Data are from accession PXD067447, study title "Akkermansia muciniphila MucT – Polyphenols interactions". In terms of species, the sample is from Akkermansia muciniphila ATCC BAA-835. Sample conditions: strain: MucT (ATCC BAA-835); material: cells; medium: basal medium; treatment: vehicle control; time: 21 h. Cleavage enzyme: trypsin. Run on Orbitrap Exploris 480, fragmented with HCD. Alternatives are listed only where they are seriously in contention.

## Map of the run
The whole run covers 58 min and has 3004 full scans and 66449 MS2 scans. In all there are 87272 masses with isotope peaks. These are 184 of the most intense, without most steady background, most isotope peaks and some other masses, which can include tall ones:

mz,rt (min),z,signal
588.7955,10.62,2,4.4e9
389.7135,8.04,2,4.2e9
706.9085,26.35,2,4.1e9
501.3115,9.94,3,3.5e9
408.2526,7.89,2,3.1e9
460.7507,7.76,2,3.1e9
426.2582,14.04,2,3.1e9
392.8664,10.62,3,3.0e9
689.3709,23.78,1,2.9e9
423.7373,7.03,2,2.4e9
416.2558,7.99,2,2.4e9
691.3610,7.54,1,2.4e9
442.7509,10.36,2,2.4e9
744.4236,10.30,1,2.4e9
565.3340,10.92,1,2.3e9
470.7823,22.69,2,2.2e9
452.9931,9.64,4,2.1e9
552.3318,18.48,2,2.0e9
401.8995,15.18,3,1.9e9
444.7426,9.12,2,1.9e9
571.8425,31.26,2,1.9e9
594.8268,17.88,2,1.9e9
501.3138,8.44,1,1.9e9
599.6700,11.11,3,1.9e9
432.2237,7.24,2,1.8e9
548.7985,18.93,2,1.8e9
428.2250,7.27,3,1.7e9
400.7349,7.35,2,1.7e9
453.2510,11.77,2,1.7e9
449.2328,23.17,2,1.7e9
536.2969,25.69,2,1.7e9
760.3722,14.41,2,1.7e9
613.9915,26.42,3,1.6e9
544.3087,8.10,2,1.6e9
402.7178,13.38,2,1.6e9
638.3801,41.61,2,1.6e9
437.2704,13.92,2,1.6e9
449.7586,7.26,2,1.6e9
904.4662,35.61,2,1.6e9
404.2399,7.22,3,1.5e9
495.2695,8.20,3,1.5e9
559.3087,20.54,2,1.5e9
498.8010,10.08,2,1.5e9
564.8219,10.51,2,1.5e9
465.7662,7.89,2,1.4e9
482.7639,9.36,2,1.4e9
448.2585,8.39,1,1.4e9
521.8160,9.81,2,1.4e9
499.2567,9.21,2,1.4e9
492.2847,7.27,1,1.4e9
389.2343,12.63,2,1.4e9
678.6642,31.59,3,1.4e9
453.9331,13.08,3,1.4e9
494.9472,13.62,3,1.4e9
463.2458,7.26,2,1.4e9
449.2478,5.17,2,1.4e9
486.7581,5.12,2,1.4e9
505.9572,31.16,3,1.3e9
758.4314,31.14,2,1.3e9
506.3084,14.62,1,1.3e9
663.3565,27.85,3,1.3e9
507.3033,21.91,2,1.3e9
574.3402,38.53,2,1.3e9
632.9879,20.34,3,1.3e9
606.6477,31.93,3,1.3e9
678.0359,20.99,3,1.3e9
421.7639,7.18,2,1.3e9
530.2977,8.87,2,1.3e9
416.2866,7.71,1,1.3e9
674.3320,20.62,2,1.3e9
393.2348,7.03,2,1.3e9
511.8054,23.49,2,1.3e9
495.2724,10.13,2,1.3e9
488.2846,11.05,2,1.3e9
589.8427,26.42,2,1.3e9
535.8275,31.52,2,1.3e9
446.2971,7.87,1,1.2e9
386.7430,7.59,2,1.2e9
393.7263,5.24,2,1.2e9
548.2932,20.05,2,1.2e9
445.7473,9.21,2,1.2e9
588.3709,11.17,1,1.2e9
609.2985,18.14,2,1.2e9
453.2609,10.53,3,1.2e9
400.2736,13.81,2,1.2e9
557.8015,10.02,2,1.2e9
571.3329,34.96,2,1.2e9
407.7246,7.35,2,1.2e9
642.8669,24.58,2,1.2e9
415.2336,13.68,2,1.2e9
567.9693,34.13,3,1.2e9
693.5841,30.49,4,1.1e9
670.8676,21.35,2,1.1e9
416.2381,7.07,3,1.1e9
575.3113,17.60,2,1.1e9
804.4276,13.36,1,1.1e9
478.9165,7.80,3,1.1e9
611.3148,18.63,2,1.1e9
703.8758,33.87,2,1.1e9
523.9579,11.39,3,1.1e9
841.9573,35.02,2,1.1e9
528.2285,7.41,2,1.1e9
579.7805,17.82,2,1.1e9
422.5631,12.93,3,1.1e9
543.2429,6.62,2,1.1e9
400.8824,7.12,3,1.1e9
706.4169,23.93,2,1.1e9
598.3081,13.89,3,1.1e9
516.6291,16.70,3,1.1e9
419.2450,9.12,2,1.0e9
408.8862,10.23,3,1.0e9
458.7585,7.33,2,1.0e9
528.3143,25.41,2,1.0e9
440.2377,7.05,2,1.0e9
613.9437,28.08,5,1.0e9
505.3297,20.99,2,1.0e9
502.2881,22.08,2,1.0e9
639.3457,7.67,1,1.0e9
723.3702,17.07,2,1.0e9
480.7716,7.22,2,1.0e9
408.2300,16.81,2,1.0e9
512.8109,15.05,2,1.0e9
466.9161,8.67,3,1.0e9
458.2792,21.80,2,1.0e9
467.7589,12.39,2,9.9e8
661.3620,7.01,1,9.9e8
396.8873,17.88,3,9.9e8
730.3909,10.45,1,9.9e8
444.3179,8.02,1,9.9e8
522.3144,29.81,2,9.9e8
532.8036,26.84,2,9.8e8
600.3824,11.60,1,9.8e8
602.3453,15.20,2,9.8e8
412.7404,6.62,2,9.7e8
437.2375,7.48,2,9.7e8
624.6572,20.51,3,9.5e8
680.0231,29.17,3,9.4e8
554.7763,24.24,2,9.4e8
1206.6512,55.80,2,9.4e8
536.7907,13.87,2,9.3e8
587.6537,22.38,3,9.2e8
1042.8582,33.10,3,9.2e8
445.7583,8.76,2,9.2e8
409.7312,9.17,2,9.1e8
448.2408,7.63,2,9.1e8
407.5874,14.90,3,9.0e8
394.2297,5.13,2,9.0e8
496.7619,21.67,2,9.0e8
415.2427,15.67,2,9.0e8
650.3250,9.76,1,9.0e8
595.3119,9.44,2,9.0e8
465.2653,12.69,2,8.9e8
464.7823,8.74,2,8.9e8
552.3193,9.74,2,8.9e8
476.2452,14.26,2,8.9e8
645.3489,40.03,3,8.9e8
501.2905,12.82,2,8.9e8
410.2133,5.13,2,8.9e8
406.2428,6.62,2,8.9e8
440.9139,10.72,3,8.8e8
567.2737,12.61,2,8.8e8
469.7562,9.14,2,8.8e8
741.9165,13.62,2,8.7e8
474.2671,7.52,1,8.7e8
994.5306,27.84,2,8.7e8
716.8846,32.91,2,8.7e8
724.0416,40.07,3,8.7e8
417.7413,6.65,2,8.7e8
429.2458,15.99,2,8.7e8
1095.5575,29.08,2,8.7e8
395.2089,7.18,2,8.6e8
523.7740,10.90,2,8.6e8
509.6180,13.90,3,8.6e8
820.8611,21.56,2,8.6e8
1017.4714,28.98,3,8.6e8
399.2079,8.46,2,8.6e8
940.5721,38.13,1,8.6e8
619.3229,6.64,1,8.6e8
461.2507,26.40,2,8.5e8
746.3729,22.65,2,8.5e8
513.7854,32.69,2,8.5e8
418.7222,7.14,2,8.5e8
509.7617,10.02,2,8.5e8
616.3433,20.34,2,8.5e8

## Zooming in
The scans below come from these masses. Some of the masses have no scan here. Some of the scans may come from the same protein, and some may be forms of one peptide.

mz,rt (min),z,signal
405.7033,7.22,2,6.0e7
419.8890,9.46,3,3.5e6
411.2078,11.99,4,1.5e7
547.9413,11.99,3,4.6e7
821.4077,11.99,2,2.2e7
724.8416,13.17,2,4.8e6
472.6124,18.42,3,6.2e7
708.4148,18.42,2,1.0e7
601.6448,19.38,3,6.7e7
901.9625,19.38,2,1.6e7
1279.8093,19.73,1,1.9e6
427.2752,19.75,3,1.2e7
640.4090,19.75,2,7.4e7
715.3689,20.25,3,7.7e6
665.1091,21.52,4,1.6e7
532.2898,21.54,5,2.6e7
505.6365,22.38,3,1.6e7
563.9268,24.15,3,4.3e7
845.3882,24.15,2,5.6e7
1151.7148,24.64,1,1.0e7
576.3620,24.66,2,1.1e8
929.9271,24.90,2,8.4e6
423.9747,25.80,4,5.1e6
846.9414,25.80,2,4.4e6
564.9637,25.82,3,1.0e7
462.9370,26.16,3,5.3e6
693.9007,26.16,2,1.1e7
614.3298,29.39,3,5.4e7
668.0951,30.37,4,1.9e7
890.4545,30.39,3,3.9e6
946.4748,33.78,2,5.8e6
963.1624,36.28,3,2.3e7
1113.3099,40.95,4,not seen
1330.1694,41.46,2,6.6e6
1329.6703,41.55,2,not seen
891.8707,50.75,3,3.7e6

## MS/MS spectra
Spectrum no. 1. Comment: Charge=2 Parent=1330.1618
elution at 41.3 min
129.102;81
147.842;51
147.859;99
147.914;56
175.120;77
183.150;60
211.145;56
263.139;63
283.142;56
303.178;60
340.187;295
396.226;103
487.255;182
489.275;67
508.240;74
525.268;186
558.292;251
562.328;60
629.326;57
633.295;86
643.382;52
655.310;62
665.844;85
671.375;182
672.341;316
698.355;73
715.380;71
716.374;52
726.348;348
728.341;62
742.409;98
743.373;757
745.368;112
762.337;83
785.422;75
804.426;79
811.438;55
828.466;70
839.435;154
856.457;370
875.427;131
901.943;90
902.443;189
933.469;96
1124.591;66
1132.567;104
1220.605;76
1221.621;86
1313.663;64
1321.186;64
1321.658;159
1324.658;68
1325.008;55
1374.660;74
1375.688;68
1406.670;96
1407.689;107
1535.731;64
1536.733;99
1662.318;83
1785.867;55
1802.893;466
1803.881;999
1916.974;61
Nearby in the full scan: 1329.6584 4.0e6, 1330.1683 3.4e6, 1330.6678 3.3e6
Likeliest peptide: none found

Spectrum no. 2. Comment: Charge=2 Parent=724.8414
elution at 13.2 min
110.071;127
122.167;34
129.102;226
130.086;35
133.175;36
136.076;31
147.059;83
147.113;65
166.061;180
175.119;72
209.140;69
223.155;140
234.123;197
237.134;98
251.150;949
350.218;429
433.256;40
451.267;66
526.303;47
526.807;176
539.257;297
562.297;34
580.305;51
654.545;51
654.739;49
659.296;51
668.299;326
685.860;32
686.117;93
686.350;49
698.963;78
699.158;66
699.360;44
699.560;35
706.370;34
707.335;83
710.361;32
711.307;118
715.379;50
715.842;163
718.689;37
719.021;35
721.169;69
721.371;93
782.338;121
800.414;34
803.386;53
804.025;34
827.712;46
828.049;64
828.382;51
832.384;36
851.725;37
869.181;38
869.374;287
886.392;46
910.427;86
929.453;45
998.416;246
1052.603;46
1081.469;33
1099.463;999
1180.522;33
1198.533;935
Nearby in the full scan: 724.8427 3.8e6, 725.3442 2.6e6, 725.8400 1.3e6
Likeliest peptide: LHVTESAGDYGSGR
Match confidence: 99%
Alternative assignments: none
From: Glycoside hydrolase family 31 (Amuc_1008, B2UQU9)
Interpreted peaks:
H immonium 110.07
Y immonium 136.08
y1 175.12
internal HV-CO 209.14
a2 223.16
internal HV 237.13
b2 251.15
b3 350.22
b4-H2O 433.26
b4 451.27
y5 539.26
b5-H2O 562.30
b5 580.31
y13-H2O++ 659.30
y13++ 668.30
y7 711.31
precursor-H2O++ 715.84
y8 782.34
y9 869.37
b9 910.43
y10 998.42
y11 1099.46
y12-H2O 1180.52
y12 1198.53

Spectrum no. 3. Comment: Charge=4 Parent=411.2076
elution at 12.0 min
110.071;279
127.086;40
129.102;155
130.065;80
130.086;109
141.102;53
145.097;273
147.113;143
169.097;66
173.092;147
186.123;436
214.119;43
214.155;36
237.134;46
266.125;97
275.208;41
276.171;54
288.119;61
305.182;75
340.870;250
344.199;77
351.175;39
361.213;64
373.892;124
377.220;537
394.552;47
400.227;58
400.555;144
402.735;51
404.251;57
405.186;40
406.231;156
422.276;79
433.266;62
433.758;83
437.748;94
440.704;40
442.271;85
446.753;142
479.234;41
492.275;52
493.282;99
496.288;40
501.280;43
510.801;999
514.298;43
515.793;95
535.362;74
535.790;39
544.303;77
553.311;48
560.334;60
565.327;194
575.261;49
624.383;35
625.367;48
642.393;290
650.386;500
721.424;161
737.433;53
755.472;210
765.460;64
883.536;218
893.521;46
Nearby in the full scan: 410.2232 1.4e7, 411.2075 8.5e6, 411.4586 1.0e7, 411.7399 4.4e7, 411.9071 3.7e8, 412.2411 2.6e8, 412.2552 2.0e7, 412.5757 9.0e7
Likeliest peptide: AANRDGHSAWTAVSAK
Match confidence: 90%
Alternative assignments: none
From: Glycoside hydrolase family 31 (Amuc_1008, B2UQU9)
Interpreted peaks:
H immonium 110.07
y1-H2O 129.10
y1-NH3 130.09
y1 147.11
y3 305.18
y4 404.25
b8++ 405.19
b9++ 440.70
b11-H2O++ 575.26
Another precursor seems to contribute: NVHQIPRLEK (3+, m/z 411.91): b2 214.12, b3 351.18, b4 479.23, y5 642.39, y6 755.47, y7 883.54

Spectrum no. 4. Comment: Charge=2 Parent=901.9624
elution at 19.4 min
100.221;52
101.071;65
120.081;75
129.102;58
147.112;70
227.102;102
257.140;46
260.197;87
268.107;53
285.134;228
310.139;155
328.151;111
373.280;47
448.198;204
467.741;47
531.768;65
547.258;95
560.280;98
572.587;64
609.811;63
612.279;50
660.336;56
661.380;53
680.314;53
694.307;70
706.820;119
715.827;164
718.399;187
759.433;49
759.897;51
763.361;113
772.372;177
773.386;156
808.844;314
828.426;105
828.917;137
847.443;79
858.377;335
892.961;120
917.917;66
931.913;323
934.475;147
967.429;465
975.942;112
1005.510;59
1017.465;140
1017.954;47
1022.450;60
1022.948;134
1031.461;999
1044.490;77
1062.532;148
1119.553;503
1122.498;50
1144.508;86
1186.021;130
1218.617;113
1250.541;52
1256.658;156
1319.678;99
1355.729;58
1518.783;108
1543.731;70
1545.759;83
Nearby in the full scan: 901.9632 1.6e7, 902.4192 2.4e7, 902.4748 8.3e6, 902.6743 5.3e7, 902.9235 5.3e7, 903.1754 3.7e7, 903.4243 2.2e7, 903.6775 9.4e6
Likeliest peptide: FHYVPREDGGNGTLLK
Match confidence: 99%
Alternative assignments: none
From: Glycoside hydrolase family 31 (Amuc_1008, B2UQU9)
Interpreted peaks:
F immonium 120.08
y1-H2O 129.10
y1 147.11
a2 257.14
y2 260.20
b2 285.13
y3 373.28
b3 448.20
b4 547.26
b13-H2O++ 706.82
b13++ 715.83
y8 759.43
y14++ 759.90
b14-H2O++ 763.36
b14++ 772.37
y15++ 828.43
b15++ 828.92
precursor-H2O++ 892.96
b8 1044.49
y12 1256.66
y13 1355.73
y14 1518.78
b14 1543.73
Another precursor seems to contribute: NAEQQERHEQHGGDVFAQPETVGGASEGPFNKR (4+, m/z 902.42): y5 661.38, y6 718.40, y7 847.44, y8 934.48, y9 1005.51, y10 1062.53, y11 1119.55, b9 1122.50, y12 1218.62, b10 1250.54, y13 1319.68, y15 1545.76

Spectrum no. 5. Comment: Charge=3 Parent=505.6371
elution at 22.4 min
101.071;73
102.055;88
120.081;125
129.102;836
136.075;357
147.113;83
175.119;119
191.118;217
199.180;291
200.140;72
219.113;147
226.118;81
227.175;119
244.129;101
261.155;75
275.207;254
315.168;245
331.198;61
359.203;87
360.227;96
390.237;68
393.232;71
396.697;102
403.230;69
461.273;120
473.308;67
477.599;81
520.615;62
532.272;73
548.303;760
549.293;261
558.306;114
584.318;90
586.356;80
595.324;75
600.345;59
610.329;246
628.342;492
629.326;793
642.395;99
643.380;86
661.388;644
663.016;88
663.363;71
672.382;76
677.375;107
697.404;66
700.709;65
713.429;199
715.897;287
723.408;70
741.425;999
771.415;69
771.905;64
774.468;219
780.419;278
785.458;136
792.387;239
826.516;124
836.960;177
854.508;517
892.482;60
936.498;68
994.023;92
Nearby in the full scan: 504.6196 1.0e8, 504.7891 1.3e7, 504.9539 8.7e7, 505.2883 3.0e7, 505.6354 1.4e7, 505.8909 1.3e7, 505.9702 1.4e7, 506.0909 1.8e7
Likeliest peptide: VRVDGTLLLSADKK
Match confidence: 99%
Alternative assignments: none
From: Glycoside hydrolase family 31 (Amuc_1008, B2UQU9)
Interpreted peaks:
b2-NH3++ 120.08
y1-H2O 129.10
y1 147.11
y2 275.21
internal ADK 315.17
y6++ 331.20
y3 390.24
y4 461.27
y5 548.30
a6 600.35
b6-H2O 610.33
b6 628.34
y6-H2O 643.38
y6 661.39
a7 713.43
b7-H2O 723.41
b7 741.43
y7 774.47
a8 826.52
b8 854.51
Another precursor seems to contribute: AFYPEVER (2+, m/z 505.75): y1 175.12, b2 219.11, y3 403.23, y4 532.27, y5 629.33, y6 792.39

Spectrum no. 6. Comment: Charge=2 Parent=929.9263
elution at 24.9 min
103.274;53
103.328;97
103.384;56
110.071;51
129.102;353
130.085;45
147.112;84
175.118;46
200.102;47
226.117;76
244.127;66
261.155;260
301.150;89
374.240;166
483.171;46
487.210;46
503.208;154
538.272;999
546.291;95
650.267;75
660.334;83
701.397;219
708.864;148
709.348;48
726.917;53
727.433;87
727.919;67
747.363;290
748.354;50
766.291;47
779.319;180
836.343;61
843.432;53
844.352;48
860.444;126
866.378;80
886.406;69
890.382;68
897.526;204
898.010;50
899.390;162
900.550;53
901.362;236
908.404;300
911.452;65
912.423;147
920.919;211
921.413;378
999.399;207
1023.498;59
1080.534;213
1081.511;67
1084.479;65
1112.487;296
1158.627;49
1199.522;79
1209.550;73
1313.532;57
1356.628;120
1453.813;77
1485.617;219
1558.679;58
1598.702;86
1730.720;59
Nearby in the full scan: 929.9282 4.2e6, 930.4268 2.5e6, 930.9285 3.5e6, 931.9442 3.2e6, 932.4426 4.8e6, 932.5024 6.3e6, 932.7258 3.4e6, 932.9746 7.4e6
Likeliest peptide: KGDSDFEGYISNGDINK
Match confidence: 99%
Alternative assignments: none
From: Glycoside hydrolase family 31 (Amuc_1008, B2UQU9)
Interpreted peaks:
y1-H2O 129.10
y1-NH3 130.09
y1 147.11
y2-NH3 244.13
y2 261.16
b3 301.15
y3 374.24
b5 503.21
y5 546.29
b6 650.27
y6 660.33
y7 747.36
b7 779.32
b8 836.34
y8-NH3 843.43
y8 860.44
precursor-H2O++ 920.92
precursor-NH3++ 921.41
b9 999.40
y9 1023.50
y10 1080.53
b10 1112.49
b11 1199.52
y12 1356.63
b14 1485.62
y14 1558.68
b15 1598.70
y16 1730.72

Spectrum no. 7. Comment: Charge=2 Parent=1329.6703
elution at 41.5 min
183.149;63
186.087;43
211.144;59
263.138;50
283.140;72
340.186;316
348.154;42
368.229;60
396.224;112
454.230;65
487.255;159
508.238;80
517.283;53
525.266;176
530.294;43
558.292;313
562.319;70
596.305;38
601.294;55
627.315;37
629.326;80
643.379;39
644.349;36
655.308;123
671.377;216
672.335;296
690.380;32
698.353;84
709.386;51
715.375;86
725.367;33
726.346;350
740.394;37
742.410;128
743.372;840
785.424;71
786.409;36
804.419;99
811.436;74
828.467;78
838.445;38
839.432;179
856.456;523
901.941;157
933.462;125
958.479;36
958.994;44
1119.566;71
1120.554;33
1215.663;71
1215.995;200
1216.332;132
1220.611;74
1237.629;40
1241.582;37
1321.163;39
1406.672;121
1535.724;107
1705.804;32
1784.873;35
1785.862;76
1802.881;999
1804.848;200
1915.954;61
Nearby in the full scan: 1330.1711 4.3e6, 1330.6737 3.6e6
Likeliest peptide: ANPLEFAIPGIEGETSVENQGSSLAK
Match confidence: 99%
Alternative assignments: none
From: Glycoside hydrolase family 31 (Amuc_1008, B2UQU9)
Interpreted peaks:
internal PL-CO 183.15
b2 186.09
internal PL 211.14
b3 283.14
internal PLE 340.19
internal EFA 348.15
a4 368.23
b4 396.22
internal NPLE 454.23
internal PLEF 487.26
b5-NH3 508.24
b5 525.27
internal PLEFA 558.29
y6 562.32
b6-NH3 655.31
internal PLEFAI 671.38
b6 672.34
y7 690.38
a7 715.38
b7-H2O 725.37
b7-NH3 726.35
b7 743.37
y8-H2O 786.41
y8 804.42
b8-H2O 838.45
b8-NH3 839.43
b8 856.46
y18++ 901.94
y9 933.46
y19++ 958.48
y11 1119.57
y12 1220.61
precursor-NH3++ 1321.16
y14 1406.67
y15 1535.72
y18-H2O 1784.87
y18-NH3 1785.86
y18 1802.88
y19 1915.95

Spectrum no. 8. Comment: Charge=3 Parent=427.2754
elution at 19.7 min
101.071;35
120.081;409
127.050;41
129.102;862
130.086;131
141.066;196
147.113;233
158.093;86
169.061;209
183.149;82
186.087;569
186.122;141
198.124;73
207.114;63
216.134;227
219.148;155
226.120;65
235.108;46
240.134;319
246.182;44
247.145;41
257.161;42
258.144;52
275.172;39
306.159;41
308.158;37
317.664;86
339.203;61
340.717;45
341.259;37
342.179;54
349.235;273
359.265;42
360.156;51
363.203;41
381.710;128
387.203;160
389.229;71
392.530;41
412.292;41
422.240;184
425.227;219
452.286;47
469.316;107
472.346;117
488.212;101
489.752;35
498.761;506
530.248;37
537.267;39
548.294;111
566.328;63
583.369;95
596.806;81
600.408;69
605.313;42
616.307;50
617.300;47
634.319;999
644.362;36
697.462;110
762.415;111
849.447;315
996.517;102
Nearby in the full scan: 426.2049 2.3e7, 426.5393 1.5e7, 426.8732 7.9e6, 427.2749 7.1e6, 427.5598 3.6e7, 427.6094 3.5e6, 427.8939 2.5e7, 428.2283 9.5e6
Likeliest peptide: KVIAGNPQLLVK
Match confidence: 99%
Alternative assignments: none
From: Glycoside hydrolase family 31 (Amuc_1008, B2UQU9)
Interpreted peaks:
Q immonium 101.07
y1-H2O 129.10
y1-NH3 130.09
y1 147.11
y2 246.18
y6-NH3++ 340.72
b3 341.26
y6++ 349.24
y3 359.27
b4 412.29
b5-NH3 452.29
b5 469.32
y4 472.35
b6-NH3 566.33
y5 600.41
y6 697.46
Another precursor seems to contribute: ANVFSKPDFQK (3+, m/z 427.56): b2 186.09, y2 275.17, y3 422.24, y4 537.27, y5 634.32, y6 762.42, y7 849.45, y8 996.52

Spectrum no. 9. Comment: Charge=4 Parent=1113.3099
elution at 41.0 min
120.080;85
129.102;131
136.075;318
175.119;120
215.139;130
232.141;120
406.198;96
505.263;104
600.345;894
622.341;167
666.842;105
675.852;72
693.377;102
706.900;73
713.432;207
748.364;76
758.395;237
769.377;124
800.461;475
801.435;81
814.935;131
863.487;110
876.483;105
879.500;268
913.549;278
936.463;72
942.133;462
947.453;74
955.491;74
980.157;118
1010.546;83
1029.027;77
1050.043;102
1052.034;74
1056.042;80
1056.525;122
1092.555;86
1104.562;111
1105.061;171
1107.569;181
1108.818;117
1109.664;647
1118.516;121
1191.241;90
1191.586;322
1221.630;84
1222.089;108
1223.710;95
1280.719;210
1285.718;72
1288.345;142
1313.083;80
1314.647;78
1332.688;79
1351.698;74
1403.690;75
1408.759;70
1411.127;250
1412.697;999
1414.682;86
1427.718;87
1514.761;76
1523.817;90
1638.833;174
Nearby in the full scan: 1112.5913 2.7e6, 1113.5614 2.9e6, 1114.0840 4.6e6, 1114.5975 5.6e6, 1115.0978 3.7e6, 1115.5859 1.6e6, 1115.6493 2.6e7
Likeliest peptide: EIYVFKVPGTESYLPGDINNDGKIDRNDLTSYINYTGLR
Match confidence: 60%
Alternative assignments: none
From: Glycoside hydrolase family 31 (Amuc_1008, B2UQU9), if the peptide is right
Interpreted peaks:
F immonium 120.08
Y immonium 136.08
y1 175.12
a2 215.14
b3 406.20
b4 505.26
b12-H2O++ 666.84
b12++ 675.85
b13-H2O++ 748.36
b7 879.50
y25+++ 942.13
y18++ 1050.04
y19++ 1107.57
precursor-H2O++++ 1108.82
y32+++ 1191.24
y32+++ iso1 1191.59
b12-H2O 1332.69
y25-H2O++ 1403.69
y25++ 1412.70

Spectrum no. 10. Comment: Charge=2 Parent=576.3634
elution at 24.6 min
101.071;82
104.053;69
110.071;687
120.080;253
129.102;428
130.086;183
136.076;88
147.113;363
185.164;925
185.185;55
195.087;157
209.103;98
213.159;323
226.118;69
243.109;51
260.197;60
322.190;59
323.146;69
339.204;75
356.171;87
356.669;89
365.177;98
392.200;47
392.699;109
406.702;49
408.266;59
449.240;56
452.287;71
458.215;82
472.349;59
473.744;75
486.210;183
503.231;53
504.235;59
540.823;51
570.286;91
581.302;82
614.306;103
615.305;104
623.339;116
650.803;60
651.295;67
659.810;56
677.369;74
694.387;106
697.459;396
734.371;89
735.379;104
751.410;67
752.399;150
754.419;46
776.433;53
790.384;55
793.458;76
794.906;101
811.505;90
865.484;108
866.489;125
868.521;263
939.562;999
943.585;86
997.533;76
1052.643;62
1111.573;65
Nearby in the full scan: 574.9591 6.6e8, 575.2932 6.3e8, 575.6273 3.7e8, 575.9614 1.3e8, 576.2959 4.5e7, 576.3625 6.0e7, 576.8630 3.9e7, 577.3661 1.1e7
Compared with scan 8, the neutral mass is about 128.09 Da lighter. Shared peaks include scan 8's y1, y4 and y6.
Likeliest peptide: VIAGNPQLLVK
Match confidence: 99%
Alternative assignments: none
From: Glycoside hydrolase family 31 (Amuc_1008, B2UQU9)
Interpreted peaks:
Q immonium 101.07
y1-H2O 129.10
y1-NH3 130.09
y1 147.11
a2 185.16
b2 213.16
internal PQ 226.12
internal AGN 243.11
internal PQL 339.20
internal PQLL 452.29
y4 472.35
y6 697.46
b8-NH3 776.43
b8 793.46
y7 811.51
y8 868.52
y9 939.56
y10 1052.64
Another precursor seems to contribute: HGAGYKNMLQSEFIK (3+, m/z 574.96): b2 195.09, y2 260.20, b4 323.15, b5 486.21, b6 614.31, y5 623.34

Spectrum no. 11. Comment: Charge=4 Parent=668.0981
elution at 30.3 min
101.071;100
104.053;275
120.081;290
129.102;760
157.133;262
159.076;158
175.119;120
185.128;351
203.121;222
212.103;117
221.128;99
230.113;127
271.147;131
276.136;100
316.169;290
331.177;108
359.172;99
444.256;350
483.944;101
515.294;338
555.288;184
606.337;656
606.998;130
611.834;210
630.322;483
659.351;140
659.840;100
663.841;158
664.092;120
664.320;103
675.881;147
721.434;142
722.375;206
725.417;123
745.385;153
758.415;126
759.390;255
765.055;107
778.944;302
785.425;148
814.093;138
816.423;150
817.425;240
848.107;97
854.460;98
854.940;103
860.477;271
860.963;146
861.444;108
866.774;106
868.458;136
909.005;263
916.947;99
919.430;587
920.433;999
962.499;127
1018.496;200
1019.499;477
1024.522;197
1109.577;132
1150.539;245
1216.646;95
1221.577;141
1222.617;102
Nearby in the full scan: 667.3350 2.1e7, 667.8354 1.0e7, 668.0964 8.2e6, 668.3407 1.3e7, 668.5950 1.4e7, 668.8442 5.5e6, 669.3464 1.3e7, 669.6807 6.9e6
Likeliest peptide: AGTFQWDKNGDVKIFGFKDAPTAR
Match confidence: 90%
Alternative assignments: none
From: Glycoside hydrolase family 31 (Amuc_1008, B2UQU9)
Interpreted peaks:
a2 101.07
F immonium 120.08
y1 175.12
b3-H2O 212.10
b3 230.11
b4-H2O 359.17
y4 444.26
y13+++ 483.94
y5 515.29
y10++ 555.29
y11++ 611.83
y6 630.32
precursor-NH3++++ 663.84
precursor-NH3++++ iso1 664.09
y12++ 675.88
y19+++ 722.38
y13++ 725.42
y7 758.42
y20+++ 765.06
y21+++ 814.09
y23+++ 866.77
y16++ 868.46
y9 962.50
y10 1109.58

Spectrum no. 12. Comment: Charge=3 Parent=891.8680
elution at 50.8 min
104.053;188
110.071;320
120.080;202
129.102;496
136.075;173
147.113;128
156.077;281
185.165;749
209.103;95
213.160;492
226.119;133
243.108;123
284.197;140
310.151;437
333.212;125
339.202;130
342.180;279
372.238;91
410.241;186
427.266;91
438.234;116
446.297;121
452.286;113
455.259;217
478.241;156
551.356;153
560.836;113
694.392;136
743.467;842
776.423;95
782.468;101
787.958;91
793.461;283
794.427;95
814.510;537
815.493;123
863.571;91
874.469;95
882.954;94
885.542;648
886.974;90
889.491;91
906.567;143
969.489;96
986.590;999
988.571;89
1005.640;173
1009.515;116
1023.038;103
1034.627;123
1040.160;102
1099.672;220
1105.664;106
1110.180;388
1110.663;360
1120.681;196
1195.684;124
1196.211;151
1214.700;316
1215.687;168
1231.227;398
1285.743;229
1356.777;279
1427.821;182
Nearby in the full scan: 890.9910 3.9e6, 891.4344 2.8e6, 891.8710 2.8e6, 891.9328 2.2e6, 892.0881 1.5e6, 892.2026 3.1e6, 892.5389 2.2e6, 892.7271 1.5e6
Compared with scan 10, the neutral mass is about 1521.87 Da heavier. Recurring here: that scan's b2, b8 and y1.
Likeliest peptide: VIAGNPQLLVKLAAADITAAPTVLSVK
Match confidence: 99%
Alternative assignments: none
From: Glycoside hydrolase family 31 (Amuc_1008, B2UQU9)
Interpreted peaks:
y1-H2O 129.10
y1 147.11
a2 185.17
b2 213.16
internal PQ 226.12
internal AGN 243.11
b3 284.20
y3 333.21
internal PQL 339.20
y7++ 372.24
a5 427.27
b5-NH3 438.23
y4 446.30
internal PQLL 452.29
b5 455.26
internal PQLLV 551.36
y7 743.47
b8-NH3 776.42
b16++ 787.96
b8 793.46
y8 814.51
y9 885.54
y10 986.59
y11 1099.67
y22++ 1110.18
y12 1214.70
y25++ 1231.23
y13 1285.74
y14 1356.78
y15 1427.82

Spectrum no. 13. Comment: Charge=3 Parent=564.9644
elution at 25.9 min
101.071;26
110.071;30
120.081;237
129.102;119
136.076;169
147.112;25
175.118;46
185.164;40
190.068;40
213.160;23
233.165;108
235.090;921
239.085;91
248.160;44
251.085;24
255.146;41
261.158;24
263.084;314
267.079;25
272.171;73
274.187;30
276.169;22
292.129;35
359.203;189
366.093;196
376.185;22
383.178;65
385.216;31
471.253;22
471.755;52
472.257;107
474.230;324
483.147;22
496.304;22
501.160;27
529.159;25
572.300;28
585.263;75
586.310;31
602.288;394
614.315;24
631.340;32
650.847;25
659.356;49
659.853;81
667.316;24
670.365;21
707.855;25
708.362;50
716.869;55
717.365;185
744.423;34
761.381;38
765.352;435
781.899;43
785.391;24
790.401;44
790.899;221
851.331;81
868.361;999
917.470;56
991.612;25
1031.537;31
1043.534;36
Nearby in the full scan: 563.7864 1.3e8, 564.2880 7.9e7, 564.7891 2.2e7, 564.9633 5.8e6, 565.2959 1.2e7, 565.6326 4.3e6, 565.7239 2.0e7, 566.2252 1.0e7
Likeliest peptide: LFDFKEKDVWHTK
Match confidence: 90%
Alternative assignments: none
From: Glycoside hydrolase family 31 (Amuc_1008, B2UQU9)
Interpreted peaks:
H immonium 110.07
F immonium 120.08
y1-H2O 129.10
y1 147.11
a2 233.17
y2 248.16
b2 261.16
b3 376.19
y3 385.22
y10-NH3++ 650.85
y10++ 659.36
y5 670.37
y11-H2O++ 707.86
y11-NH3++ 708.36
y11++ 716.87
y12-NH3++ 781.90
y6 785.39
y12++ 790.40

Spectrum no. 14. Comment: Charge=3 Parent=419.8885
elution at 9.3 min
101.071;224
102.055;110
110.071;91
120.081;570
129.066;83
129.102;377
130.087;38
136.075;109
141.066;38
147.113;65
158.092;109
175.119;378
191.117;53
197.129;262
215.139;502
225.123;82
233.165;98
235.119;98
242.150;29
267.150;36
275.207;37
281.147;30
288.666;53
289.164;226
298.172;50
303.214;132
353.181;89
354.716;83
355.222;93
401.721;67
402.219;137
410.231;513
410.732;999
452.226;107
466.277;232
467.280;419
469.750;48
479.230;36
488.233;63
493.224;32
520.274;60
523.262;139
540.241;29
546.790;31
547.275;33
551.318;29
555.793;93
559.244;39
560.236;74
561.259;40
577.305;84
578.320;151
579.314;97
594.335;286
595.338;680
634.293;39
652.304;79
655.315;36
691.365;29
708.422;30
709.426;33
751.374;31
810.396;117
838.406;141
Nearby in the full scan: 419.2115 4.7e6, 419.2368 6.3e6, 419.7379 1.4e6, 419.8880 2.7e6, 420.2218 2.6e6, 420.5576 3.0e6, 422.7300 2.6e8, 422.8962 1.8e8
Likeliest peptide: FATKGSDFEKK
Match confidence: 90%
Alternative assignments: none
From: Glycoside hydrolase family 31 (Amuc_1008, B2UQU9)
Interpreted peaks:
E immonium 102.06
F immonium 120.08
y1-H2O 129.10
y1-NH3 130.09
y1 147.11
a2 191.12
y2 275.21
y8++ 469.75
y9++ 520.27
y10-H2O++ 546.79
y4 551.32
y10++ 555.79
y7 810.40
Another precursor seems to contribute: NAPHSVEAYNR (3+, m/z 419.87): y1 175.12, y2 289.16, y3 452.23, y4 523.26, y5 652.30, y6 751.37, y7 838.41

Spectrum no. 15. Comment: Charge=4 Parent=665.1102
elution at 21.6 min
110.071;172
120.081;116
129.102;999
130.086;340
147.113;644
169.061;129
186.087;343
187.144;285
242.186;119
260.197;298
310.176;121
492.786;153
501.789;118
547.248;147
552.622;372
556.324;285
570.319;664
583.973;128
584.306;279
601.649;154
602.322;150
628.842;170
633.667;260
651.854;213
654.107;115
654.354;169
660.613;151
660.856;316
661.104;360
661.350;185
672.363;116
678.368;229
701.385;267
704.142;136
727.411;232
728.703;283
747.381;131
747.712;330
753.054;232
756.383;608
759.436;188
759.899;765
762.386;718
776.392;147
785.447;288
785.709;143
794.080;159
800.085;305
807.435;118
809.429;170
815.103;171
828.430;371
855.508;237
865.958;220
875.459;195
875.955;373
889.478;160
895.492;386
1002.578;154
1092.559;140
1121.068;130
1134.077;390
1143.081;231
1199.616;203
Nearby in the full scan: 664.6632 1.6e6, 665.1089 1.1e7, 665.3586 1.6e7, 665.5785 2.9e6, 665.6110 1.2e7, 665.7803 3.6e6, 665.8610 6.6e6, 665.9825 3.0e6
Relative to scan 4, the neutral mass is about 854.50 Da heavier. The peaks in common include that scan's y1, y2, y8, y14++ and y15++. Moved by the same mass, divided by the ion's charge: scan 4's b13++ to 1143.08 (b20++ here), b14++ to 1199.62 (b21++ here).
Likeliest peptide: TINRLEKFHYVPREDGGNGTLLK
Match confidence: 99%
Alternative assignments: none
From: Glycoside hydrolase family 31 (Amuc_1008, B2UQU9)
Interpreted peaks:
H immonium 110.07
F immonium 120.08
y1-H2O 129.10
y1-NH3 130.09
y1 147.11
y3++ 187.14
y2-H2O 242.19
y2 260.20
b8-H2O++ 492.79
b8++ 501.79
y15+++ 552.62
b9++ 570.32
y16+++ 601.65
b15+++ 633.67
b10++ 651.85
precursor-H2O++++ 660.61
precursor-NH3++++ 660.86
precursor-NH3++++ iso1 661.10
precursor-NH3++++ iso2 661.35
y13++ 678.37
b11++ 701.39
b6 727.41
b19+++ 728.70
y8 759.44
y14++ 759.90
b20+++ 762.39
b21+++ 800.09
y21+++ 815.10
y15++ 828.43
b7 855.51
b8 1002.58
b19++ 1092.56
b20-H2O++ 1134.08
b20++ 1143.08
b21++ 1199.62

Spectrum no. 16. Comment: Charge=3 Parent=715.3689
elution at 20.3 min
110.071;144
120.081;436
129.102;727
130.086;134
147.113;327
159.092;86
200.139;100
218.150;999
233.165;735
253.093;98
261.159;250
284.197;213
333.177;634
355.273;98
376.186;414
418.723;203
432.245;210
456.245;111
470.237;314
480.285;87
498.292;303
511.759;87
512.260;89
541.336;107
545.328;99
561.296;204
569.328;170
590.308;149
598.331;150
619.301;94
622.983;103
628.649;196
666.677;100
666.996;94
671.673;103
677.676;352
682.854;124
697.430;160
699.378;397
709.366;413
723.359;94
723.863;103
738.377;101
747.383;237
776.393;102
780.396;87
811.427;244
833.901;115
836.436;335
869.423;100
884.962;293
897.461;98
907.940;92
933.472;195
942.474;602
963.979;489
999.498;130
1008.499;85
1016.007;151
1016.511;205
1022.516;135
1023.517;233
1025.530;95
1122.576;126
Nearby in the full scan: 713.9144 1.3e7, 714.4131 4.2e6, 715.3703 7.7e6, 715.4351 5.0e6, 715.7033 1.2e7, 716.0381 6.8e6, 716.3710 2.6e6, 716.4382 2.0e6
Compared with scan 13, this peptide measures about 451.21 Da heavier. Shared peaks include that scan's b2, b3 and y1. Moved by the same mass, divided by the ion's charge: scan 13's y2 to 699.38 (y6 here), y3 to 836.44 (y7 here), y10++ to 884.96 (y14++ here), y11++ to 942.47 (y15++ here), y12++ to 1016.01 (y16++ here).
Likeliest peptide: LFDFKEKDVWHTKHDAK
Match confidence: 99%
Alternative assignments: none
From: Glycoside hydrolase family 31 (Amuc_1008, B2UQU9)
Interpreted peaks:
H immonium 110.07
F immonium 120.08
y1-H2O 129.10
y1-NH3 130.09
y1 147.11
W immonium 159.09
y2-H2O 200.14
y2 218.15
a2 233.17
internal HD 253.09
b2 261.16
y3 333.18
b3 376.19
y7++ 418.72
y4 470.24
y8++ 511.76
b8++ 512.26
y9++ 561.30
y14+++ 590.31
y5 598.33
y15+++ 628.65
y16+++ 677.68
y11++ 682.85
y6 699.38
precursor-H2O+++ 709.37
b11++ 723.36
b11++ iso1 723.86
y12-H2O++ 738.38
y12++ 747.38
b6 780.40
y13++ 811.43
y7 836.44
y14++ 884.96
b14-H2O++ 897.46
y15-H2O++ 933.47
y15++ 942.47
b15++ 963.98
b16++ 999.50
y16++ 1016.01
y16++ iso1 1016.51
y8 1022.52
b8 1023.52
b9 1122.58

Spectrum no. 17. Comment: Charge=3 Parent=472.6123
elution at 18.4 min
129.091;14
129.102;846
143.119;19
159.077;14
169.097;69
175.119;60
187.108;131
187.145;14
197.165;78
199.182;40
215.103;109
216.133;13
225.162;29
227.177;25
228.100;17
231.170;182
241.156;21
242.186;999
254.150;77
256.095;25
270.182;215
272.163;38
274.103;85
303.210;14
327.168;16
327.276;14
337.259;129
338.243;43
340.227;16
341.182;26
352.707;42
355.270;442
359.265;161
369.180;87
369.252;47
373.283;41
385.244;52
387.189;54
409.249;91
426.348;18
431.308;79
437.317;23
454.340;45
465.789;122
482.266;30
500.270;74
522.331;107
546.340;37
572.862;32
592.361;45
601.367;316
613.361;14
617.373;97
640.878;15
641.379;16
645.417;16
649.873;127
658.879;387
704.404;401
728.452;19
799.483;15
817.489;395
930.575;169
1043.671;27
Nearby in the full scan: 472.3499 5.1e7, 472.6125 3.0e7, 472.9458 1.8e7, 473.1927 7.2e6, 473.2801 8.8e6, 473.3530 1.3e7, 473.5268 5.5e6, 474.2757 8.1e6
Likeliest peptide: VDGTLLLSADKKR
Match confidence: 99%
Alternative assignments: none
From: Glycoside hydrolase family 31 (Amuc_1008, B2UQU9)
Interpreted peaks:
y1 175.12
a2 187.11
b2 215.10
internal DGT-H2O 256.10
internal DGT 274.10
y2 303.21
y6++ 352.71
internal GTLL 385.24
internal DGTL 387.19
y7++ 409.25
y3 431.31
y8++ 465.79
y9++ 522.33
y4 546.34
y10++ 572.86
y11-H2O++ 592.36
y11++ 601.37
y5 617.37
y12-H2O++ 649.87
y12++ 658.88
y6 704.40
y7-H2O 799.48
y7 817.49
y8 930.58

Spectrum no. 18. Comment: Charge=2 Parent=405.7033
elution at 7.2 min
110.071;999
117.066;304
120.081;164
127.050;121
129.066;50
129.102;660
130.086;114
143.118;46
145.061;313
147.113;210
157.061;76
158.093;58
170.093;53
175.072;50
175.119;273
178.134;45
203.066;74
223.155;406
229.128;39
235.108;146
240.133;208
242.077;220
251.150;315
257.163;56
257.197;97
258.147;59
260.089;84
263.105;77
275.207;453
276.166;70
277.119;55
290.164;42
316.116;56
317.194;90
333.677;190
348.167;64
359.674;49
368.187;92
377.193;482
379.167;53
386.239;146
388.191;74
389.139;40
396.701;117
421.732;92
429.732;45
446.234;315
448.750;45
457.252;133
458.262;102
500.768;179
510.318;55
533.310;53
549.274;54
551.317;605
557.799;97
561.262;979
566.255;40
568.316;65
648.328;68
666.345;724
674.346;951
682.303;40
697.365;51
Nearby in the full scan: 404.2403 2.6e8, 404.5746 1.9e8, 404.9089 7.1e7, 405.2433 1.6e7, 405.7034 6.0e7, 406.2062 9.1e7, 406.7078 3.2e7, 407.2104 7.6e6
Against scan 14, this peptide measures about 447.25 Da lighter. The peaks in common include that scan's y1, y2 and y4.
Likeliest peptide: GSDFEKK
Match confidence: 98%
Alternative assignments: none
From: Glycoside hydrolase family 31 (Amuc_1008, B2UQU9)
Interpreted peaks:
a2 117.07
F immonium 120.08
b2-H2O 127.05
y1-H2O 129.10
y1-NH3 130.09
b2 145.06
y1 147.11
b3-H2O 242.08
y2-H2O 257.20
b3 260.09
y2 275.21
y4++ 276.17
y5++ 333.68
y6-H2O++ 368.19
y6++ 377.19
y3-H2O 386.24
precursor-H2O++ 396.70
y4-H2O 533.31
y4 551.32
y5 666.35

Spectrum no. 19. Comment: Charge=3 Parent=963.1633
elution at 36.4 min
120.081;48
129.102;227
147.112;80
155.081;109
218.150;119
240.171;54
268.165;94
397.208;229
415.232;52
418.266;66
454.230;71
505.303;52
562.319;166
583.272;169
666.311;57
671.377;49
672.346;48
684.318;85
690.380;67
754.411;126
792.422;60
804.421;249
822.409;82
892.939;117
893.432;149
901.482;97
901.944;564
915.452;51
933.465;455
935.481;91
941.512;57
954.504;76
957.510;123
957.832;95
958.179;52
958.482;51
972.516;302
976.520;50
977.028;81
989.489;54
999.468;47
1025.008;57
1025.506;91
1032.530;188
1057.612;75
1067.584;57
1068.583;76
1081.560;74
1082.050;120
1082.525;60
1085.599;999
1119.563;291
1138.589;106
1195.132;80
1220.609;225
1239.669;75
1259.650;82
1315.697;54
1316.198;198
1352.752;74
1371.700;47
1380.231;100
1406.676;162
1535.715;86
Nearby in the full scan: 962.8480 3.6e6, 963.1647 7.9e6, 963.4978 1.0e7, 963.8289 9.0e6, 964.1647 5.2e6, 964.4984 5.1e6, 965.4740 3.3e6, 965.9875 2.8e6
Relative to scan 7, this peptide measures about 229.14 Da heavier. Shared peaks include scan 7's y8, y9, y11, y12, y14, y15, y18++ and y19++. Moved by the same mass: that scan's b2 to 415.23 (b4 here), b5 to 754.41 (b7 here), b6 to 901.48 (b8 here), b7 to 972.52 (b9 here), b8 to 1085.60 (b10 here).
Likeliest peptide: TKANPLEFAIPGIEGETSVENQGSSLAK
Match confidence: 99%
Alternative assignments: none
From: Glycoside hydrolase family 31 (Amuc_1008, B2UQU9)
Interpreted peaks:
F immonium 120.08
y1-H2O 129.10
y1 147.11
internal PG 155.08
y2 218.15
internal IPG 268.17
internal PGIE 397.21
b4 415.23
y4 418.27
internal NPLE 454.23
y5 505.30
y6 562.32
internal PGIEGE 583.27
internal PLEFAI 671.38
y7 690.38
b7 754.41
y8 804.42
y18-H2O++ 892.94
y18-NH3++ 893.43
b8 901.48
y18++ 901.94
y9-H2O 915.45
y9 933.47
b9-H2O 954.50
y19++ 958.48
b9 972.52
y10 1032.53
b10-H2O 1067.58
b10-NH3 1068.58
b10 1085.60
y11 1119.56
y12 1220.61
b12 1239.67
b13 1352.75
y14 1406.68
y15 1535.72

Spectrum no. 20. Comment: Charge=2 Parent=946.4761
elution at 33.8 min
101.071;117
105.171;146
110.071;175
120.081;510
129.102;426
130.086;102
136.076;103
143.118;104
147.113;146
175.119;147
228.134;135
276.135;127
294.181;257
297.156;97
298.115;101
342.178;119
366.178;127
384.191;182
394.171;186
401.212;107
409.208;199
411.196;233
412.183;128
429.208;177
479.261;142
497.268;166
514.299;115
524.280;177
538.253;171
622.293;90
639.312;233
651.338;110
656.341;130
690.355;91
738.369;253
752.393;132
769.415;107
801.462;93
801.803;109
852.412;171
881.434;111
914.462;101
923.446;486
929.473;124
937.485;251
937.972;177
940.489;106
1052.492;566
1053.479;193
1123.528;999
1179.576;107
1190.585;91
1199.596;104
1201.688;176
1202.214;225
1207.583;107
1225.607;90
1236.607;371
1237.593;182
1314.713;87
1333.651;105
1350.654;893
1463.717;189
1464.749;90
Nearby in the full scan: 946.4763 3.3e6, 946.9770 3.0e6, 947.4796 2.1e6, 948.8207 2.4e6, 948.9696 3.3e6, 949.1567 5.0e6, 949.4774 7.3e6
Likeliest peptide: IGGNSINLAEANSLEDFK
Match confidence: 99%
Alternative assignments: none
From: Glycoside hydrolase family 31 (Amuc_1008, B2UQU9)
Interpreted peaks:
F immonium 120.08
y1-H2O 129.10
y1-NH3 130.09
a2 143.12
y1 147.11
b3 228.13
y2 294.18
b4 342.18
a5 401.21
y3 409.21
b5-H2O 411.20
b5-NH3 412.18
b5 429.21
b6-H2O 524.28
y4 538.25
b7-NH3 639.31
y5 651.34
b7 656.34
y6 738.37
b8-NH3 752.39
b8 769.42
y7 852.41
y8 923.45
precursor-NH3++ 937.97
y9 1052.49
y10 1123.53
y11 1236.61
y12 1350.65

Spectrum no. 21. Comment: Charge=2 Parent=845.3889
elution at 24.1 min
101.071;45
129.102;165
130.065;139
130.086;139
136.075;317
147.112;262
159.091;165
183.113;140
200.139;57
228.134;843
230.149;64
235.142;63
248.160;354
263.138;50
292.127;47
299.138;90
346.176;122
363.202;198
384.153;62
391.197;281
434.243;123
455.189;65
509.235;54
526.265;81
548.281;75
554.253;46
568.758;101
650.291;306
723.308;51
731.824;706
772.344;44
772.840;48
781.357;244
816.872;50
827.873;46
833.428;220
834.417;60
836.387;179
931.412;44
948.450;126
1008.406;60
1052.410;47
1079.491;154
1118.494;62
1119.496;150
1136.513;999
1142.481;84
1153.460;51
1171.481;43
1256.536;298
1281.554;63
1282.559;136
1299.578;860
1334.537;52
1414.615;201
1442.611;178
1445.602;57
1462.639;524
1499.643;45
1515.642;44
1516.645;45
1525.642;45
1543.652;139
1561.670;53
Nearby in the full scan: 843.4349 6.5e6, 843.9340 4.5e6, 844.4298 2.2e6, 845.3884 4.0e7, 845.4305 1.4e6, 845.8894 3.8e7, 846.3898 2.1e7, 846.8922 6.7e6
Likeliest peptide: GAVYYGMDRENWTK
Match confidence: 99%
Alternative assignments: none
From: Glycoside hydrolase family 31 (Amuc_1008, B2UQU9)
Interpreted peaks:
a2 101.07
y1-H2O 129.10
y1-NH3 130.09
Y immonium 136.08
y1 147.11
W immonium 159.09
a3 200.14
b3 228.13
y2-H2O 230.15
internal VY-CO 235.14
y2 248.16
internal VY 263.14
a4 363.20
internal YYG 384.15
b4 391.20
y3 434.24
y4 548.28
y9++ 568.76
y10++ 650.29
y11-NH3++ 723.31
y11++ 731.82
y12-NH3++ 772.84
y12++ 781.36
y13++ 816.87
y6 833.43
precursor-H2O++ 836.39
y7 948.45
y8 1079.49
y9-H2O 1118.49
y9-NH3 1119.50
y9 1136.51
b10 1142.48
b11 1256.54
y10-H2O 1281.55
y10-NH3 1282.56
y10 1299.58
a12 1414.62
b12 1442.61
y11-NH3 1445.60
y11 1462.64
b13-H2O 1525.64
b13 1543.65

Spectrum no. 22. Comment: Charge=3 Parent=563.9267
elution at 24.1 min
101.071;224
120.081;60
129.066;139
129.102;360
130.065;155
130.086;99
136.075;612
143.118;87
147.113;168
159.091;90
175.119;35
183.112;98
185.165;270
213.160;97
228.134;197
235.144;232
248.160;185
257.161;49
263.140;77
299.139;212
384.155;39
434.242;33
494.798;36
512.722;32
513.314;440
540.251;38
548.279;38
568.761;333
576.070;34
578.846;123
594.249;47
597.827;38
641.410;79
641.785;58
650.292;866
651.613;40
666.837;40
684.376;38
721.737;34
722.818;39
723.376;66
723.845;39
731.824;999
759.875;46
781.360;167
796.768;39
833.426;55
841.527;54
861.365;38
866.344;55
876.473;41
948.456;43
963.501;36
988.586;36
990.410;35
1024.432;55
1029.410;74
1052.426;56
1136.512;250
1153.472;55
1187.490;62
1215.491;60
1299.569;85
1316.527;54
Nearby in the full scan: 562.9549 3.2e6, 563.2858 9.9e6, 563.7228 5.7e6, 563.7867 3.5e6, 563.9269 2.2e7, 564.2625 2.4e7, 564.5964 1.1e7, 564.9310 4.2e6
The same neutral mass as scan 21, in a different charge state and at about the same time. The peaks in common include that scan's y6, y7, y9, y9++, y10, y10++, y11++ and y12++.
Likeliest peptide: GAVYYGMDRENWTK
Match confidence: 99%
Alternative assignments: none
From: Glycoside hydrolase family 31 (Amuc_1008, B2UQU9)
Interpreted peaks:
a2 101.07
b2 129.07
y1-H2O 129.10
y1-NH3 130.09
Y immonium 136.08
y1 147.11
W immonium 159.09
b3 228.13
internal VY-CO 235.14
y2 248.16
internal VY 263.14
internal YYG 384.16
y3 434.24
y8++ 540.25
y4 548.28
y9++ 568.76
y10-NH3++ 641.79
y10++ 650.29
y11-H2O++ 722.82
y11++ 731.82
y12++ 781.36
y6 833.43
y7 948.46
y9 1136.51
y10 1299.57
Another precursor seems to contribute: LVLTSHLGRPKNEPDPAFSLKPVAAR (5+, m/z 563.52): y1 175.12, b2 213.16, y5 513.31, y6 641.41, y8 841.53, y9 988.59

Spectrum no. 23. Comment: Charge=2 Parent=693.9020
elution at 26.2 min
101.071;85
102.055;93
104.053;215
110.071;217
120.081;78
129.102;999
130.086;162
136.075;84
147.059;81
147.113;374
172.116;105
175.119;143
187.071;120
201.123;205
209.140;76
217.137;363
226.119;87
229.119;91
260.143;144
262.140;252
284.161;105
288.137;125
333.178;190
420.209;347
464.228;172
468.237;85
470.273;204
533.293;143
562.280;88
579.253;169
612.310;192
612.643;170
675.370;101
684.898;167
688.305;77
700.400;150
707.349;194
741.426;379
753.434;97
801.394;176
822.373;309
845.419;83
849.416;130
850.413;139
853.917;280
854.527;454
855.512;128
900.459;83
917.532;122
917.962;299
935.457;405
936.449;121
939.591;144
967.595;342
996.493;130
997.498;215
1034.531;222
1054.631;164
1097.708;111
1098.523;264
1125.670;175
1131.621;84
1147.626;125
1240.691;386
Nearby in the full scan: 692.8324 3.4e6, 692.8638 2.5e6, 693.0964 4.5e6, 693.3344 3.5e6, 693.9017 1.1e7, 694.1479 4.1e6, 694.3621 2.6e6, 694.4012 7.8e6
Compared with scan 5, this peptide measures about 128.10 Da lighter. Recurring here: scan 5's b7 and y1. Moved by the same mass: scan 5's y3 to 262.14 (y2 here), y4 to 333.18 (y3 here), y5 to 420.21 (y4 here), y6 to 533.29 (y5 here).
Likeliest peptide: VRVDGTLLLSADK
Match confidence: 99%
Alternative assignments: none
From: Glycoside hydrolase family 31 (Amuc_1008, B2UQU9)
Interpreted peaks:
y1-H2O 129.10
y1-NH3 130.09
y1 147.11
y2 262.14
y3 333.18
y4 420.21
b4 470.27
y5 533.29
precursor-H2O++ 684.90
b7 741.43
y9 917.53
b9 967.60
b10 1054.63
b11 1125.67
y11 1131.62
b12 1240.69
Another precursor seems to contribute: MIKGEGQGMLVLDKDMSAR (3+, m/z 693.68): y1 175.12, y4 464.23, y5 579.25, y6 707.35, b8 801.39, y7 822.37, y8 935.46, y9 1034.53

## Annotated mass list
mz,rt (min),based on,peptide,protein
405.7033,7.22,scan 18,GSDFEKK,Glycoside hydrolase family 31 (B2UQU9)
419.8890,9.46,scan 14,FATKGSDFEKK,Glycoside hydrolase family 31 (B2UQU9)
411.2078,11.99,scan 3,AANRDGHSAWTAVSAK,Glycoside hydrolase family 31 (B2UQU9)
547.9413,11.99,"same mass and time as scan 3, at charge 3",AANRDGHSAWTAVSAK,Glycoside hydrolase family 31 (B2UQU9)
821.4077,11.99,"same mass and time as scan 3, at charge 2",AANRDGHSAWTAVSAK,Glycoside hydrolase family 31 (B2UQU9)
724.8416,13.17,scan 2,LHVTESAGDYGSGR,Glycoside hydrolase family 31 (B2UQU9)
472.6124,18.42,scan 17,VDGTLLLSADKKR,Glycoside hydrolase family 31 (B2UQU9)
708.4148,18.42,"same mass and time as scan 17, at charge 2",VDGTLLLSADKKR,Glycoside hydrolase family 31 (B2UQU9)
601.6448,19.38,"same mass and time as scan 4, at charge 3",FHYVPREDGGNGTLLK,Glycoside hydrolase family 31 (B2UQU9)
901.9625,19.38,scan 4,FHYVPREDGGNGTLLK,Glycoside hydrolase family 31 (B2UQU9)
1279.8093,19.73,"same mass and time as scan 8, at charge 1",KVIAGNPQLLVK,Glycoside hydrolase family 31 (B2UQU9)
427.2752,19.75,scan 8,KVIAGNPQLLVK,Glycoside hydrolase family 31 (B2UQU9)
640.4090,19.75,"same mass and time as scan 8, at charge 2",KVIAGNPQLLVK,Glycoside hydrolase family 31 (B2UQU9)
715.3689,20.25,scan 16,LFDFKEKDVWHTKHDAK,Glycoside hydrolase family 31 (B2UQU9)
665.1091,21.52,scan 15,TINRLEKFHYVPREDGGNGTLLK,Glycoside hydrolase family 31 (B2UQU9)
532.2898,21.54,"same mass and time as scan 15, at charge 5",TINRLEKFHYVPREDGGNGTLLK,Glycoside hydrolase family 31 (B2UQU9)
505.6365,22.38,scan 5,VRVDGTLLLSADKK,Glycoside hydrolase family 31 (B2UQU9)
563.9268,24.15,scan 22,GAVYYGMDRENWTK,Glycoside hydrolase family 31 (B2UQU9)
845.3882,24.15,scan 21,GAVYYGMDRENWTK,Glycoside hydrolase family 31 (B2UQU9)
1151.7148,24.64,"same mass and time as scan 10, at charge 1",VIAGNPQLLVK,Glycoside hydrolase family 31 (B2UQU9)
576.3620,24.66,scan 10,VIAGNPQLLVK,Glycoside hydrolase family 31 (B2UQU9)
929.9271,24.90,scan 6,KGDSDFEGYISNGDINK,Glycoside hydrolase family 31 (B2UQU9)
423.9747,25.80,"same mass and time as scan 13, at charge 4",LFDFKEKDVWHTK,Glycoside hydrolase family 31 (B2UQU9)
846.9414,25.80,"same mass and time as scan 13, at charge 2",LFDFKEKDVWHTK,Glycoside hydrolase family 31 (B2UQU9)
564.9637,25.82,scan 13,LFDFKEKDVWHTK,Glycoside hydrolase family 31 (B2UQU9)
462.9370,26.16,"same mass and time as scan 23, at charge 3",VRVDGTLLLSADK,Glycoside hydrolase family 31 (B2UQU9)
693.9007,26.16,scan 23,VRVDGTLLLSADK,Glycoside hydrolase family 31 (B2UQU9)
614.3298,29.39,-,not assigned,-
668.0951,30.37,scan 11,AGTFQWDKNGDVKIFGFKDAPTAR,Glycoside hydrolase family 31 (B2UQU9)
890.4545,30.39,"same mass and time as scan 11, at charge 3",AGTFQWDKNGDVKIFGFKDAPTAR,Glycoside hydrolase family 31 (B2UQU9)
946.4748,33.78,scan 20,IGGNSINLAEANSLEDFK,Glycoside hydrolase family 31 (B2UQU9)
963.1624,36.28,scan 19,TKANPLEFAIPGIEGETSVENQGSSLAK,Glycoside hydrolase family 31 (B2UQU9)
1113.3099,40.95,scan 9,EIYVFKVPGTESYLPGDINNDGKIDRNDLTSYINYTGLR (uncertain),"Glycoside hydrolase family 31 (B2UQU9), if the peptide is right"
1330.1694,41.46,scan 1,not assigned,-
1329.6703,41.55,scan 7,ANPLEFAIPGIEGETSVENQGSSLAK,Glycoside hydrolase family 31 (B2UQU9)
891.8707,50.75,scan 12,VIAGNPQLLVKLAAADITAAPTVLSVK,Glycoside hydrolase family 31 (B2UQU9)

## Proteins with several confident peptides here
- Scans 2, 3, 4, 5, 6, 7, 8, 10, 11, 12, 13, 14, 15, 16, 17, 18, 19, 20, 21, 22 and 23: 20 peptides of Glycoside hydrolase family 31 (Amuc_1008, B2UQU9). These scans cover residues 772-789, 806-843, 925-985, 997-1057, 1061-1074, 1114-1130 and 1184-1198 of its 1311 residues. Scan 9 may belong here too.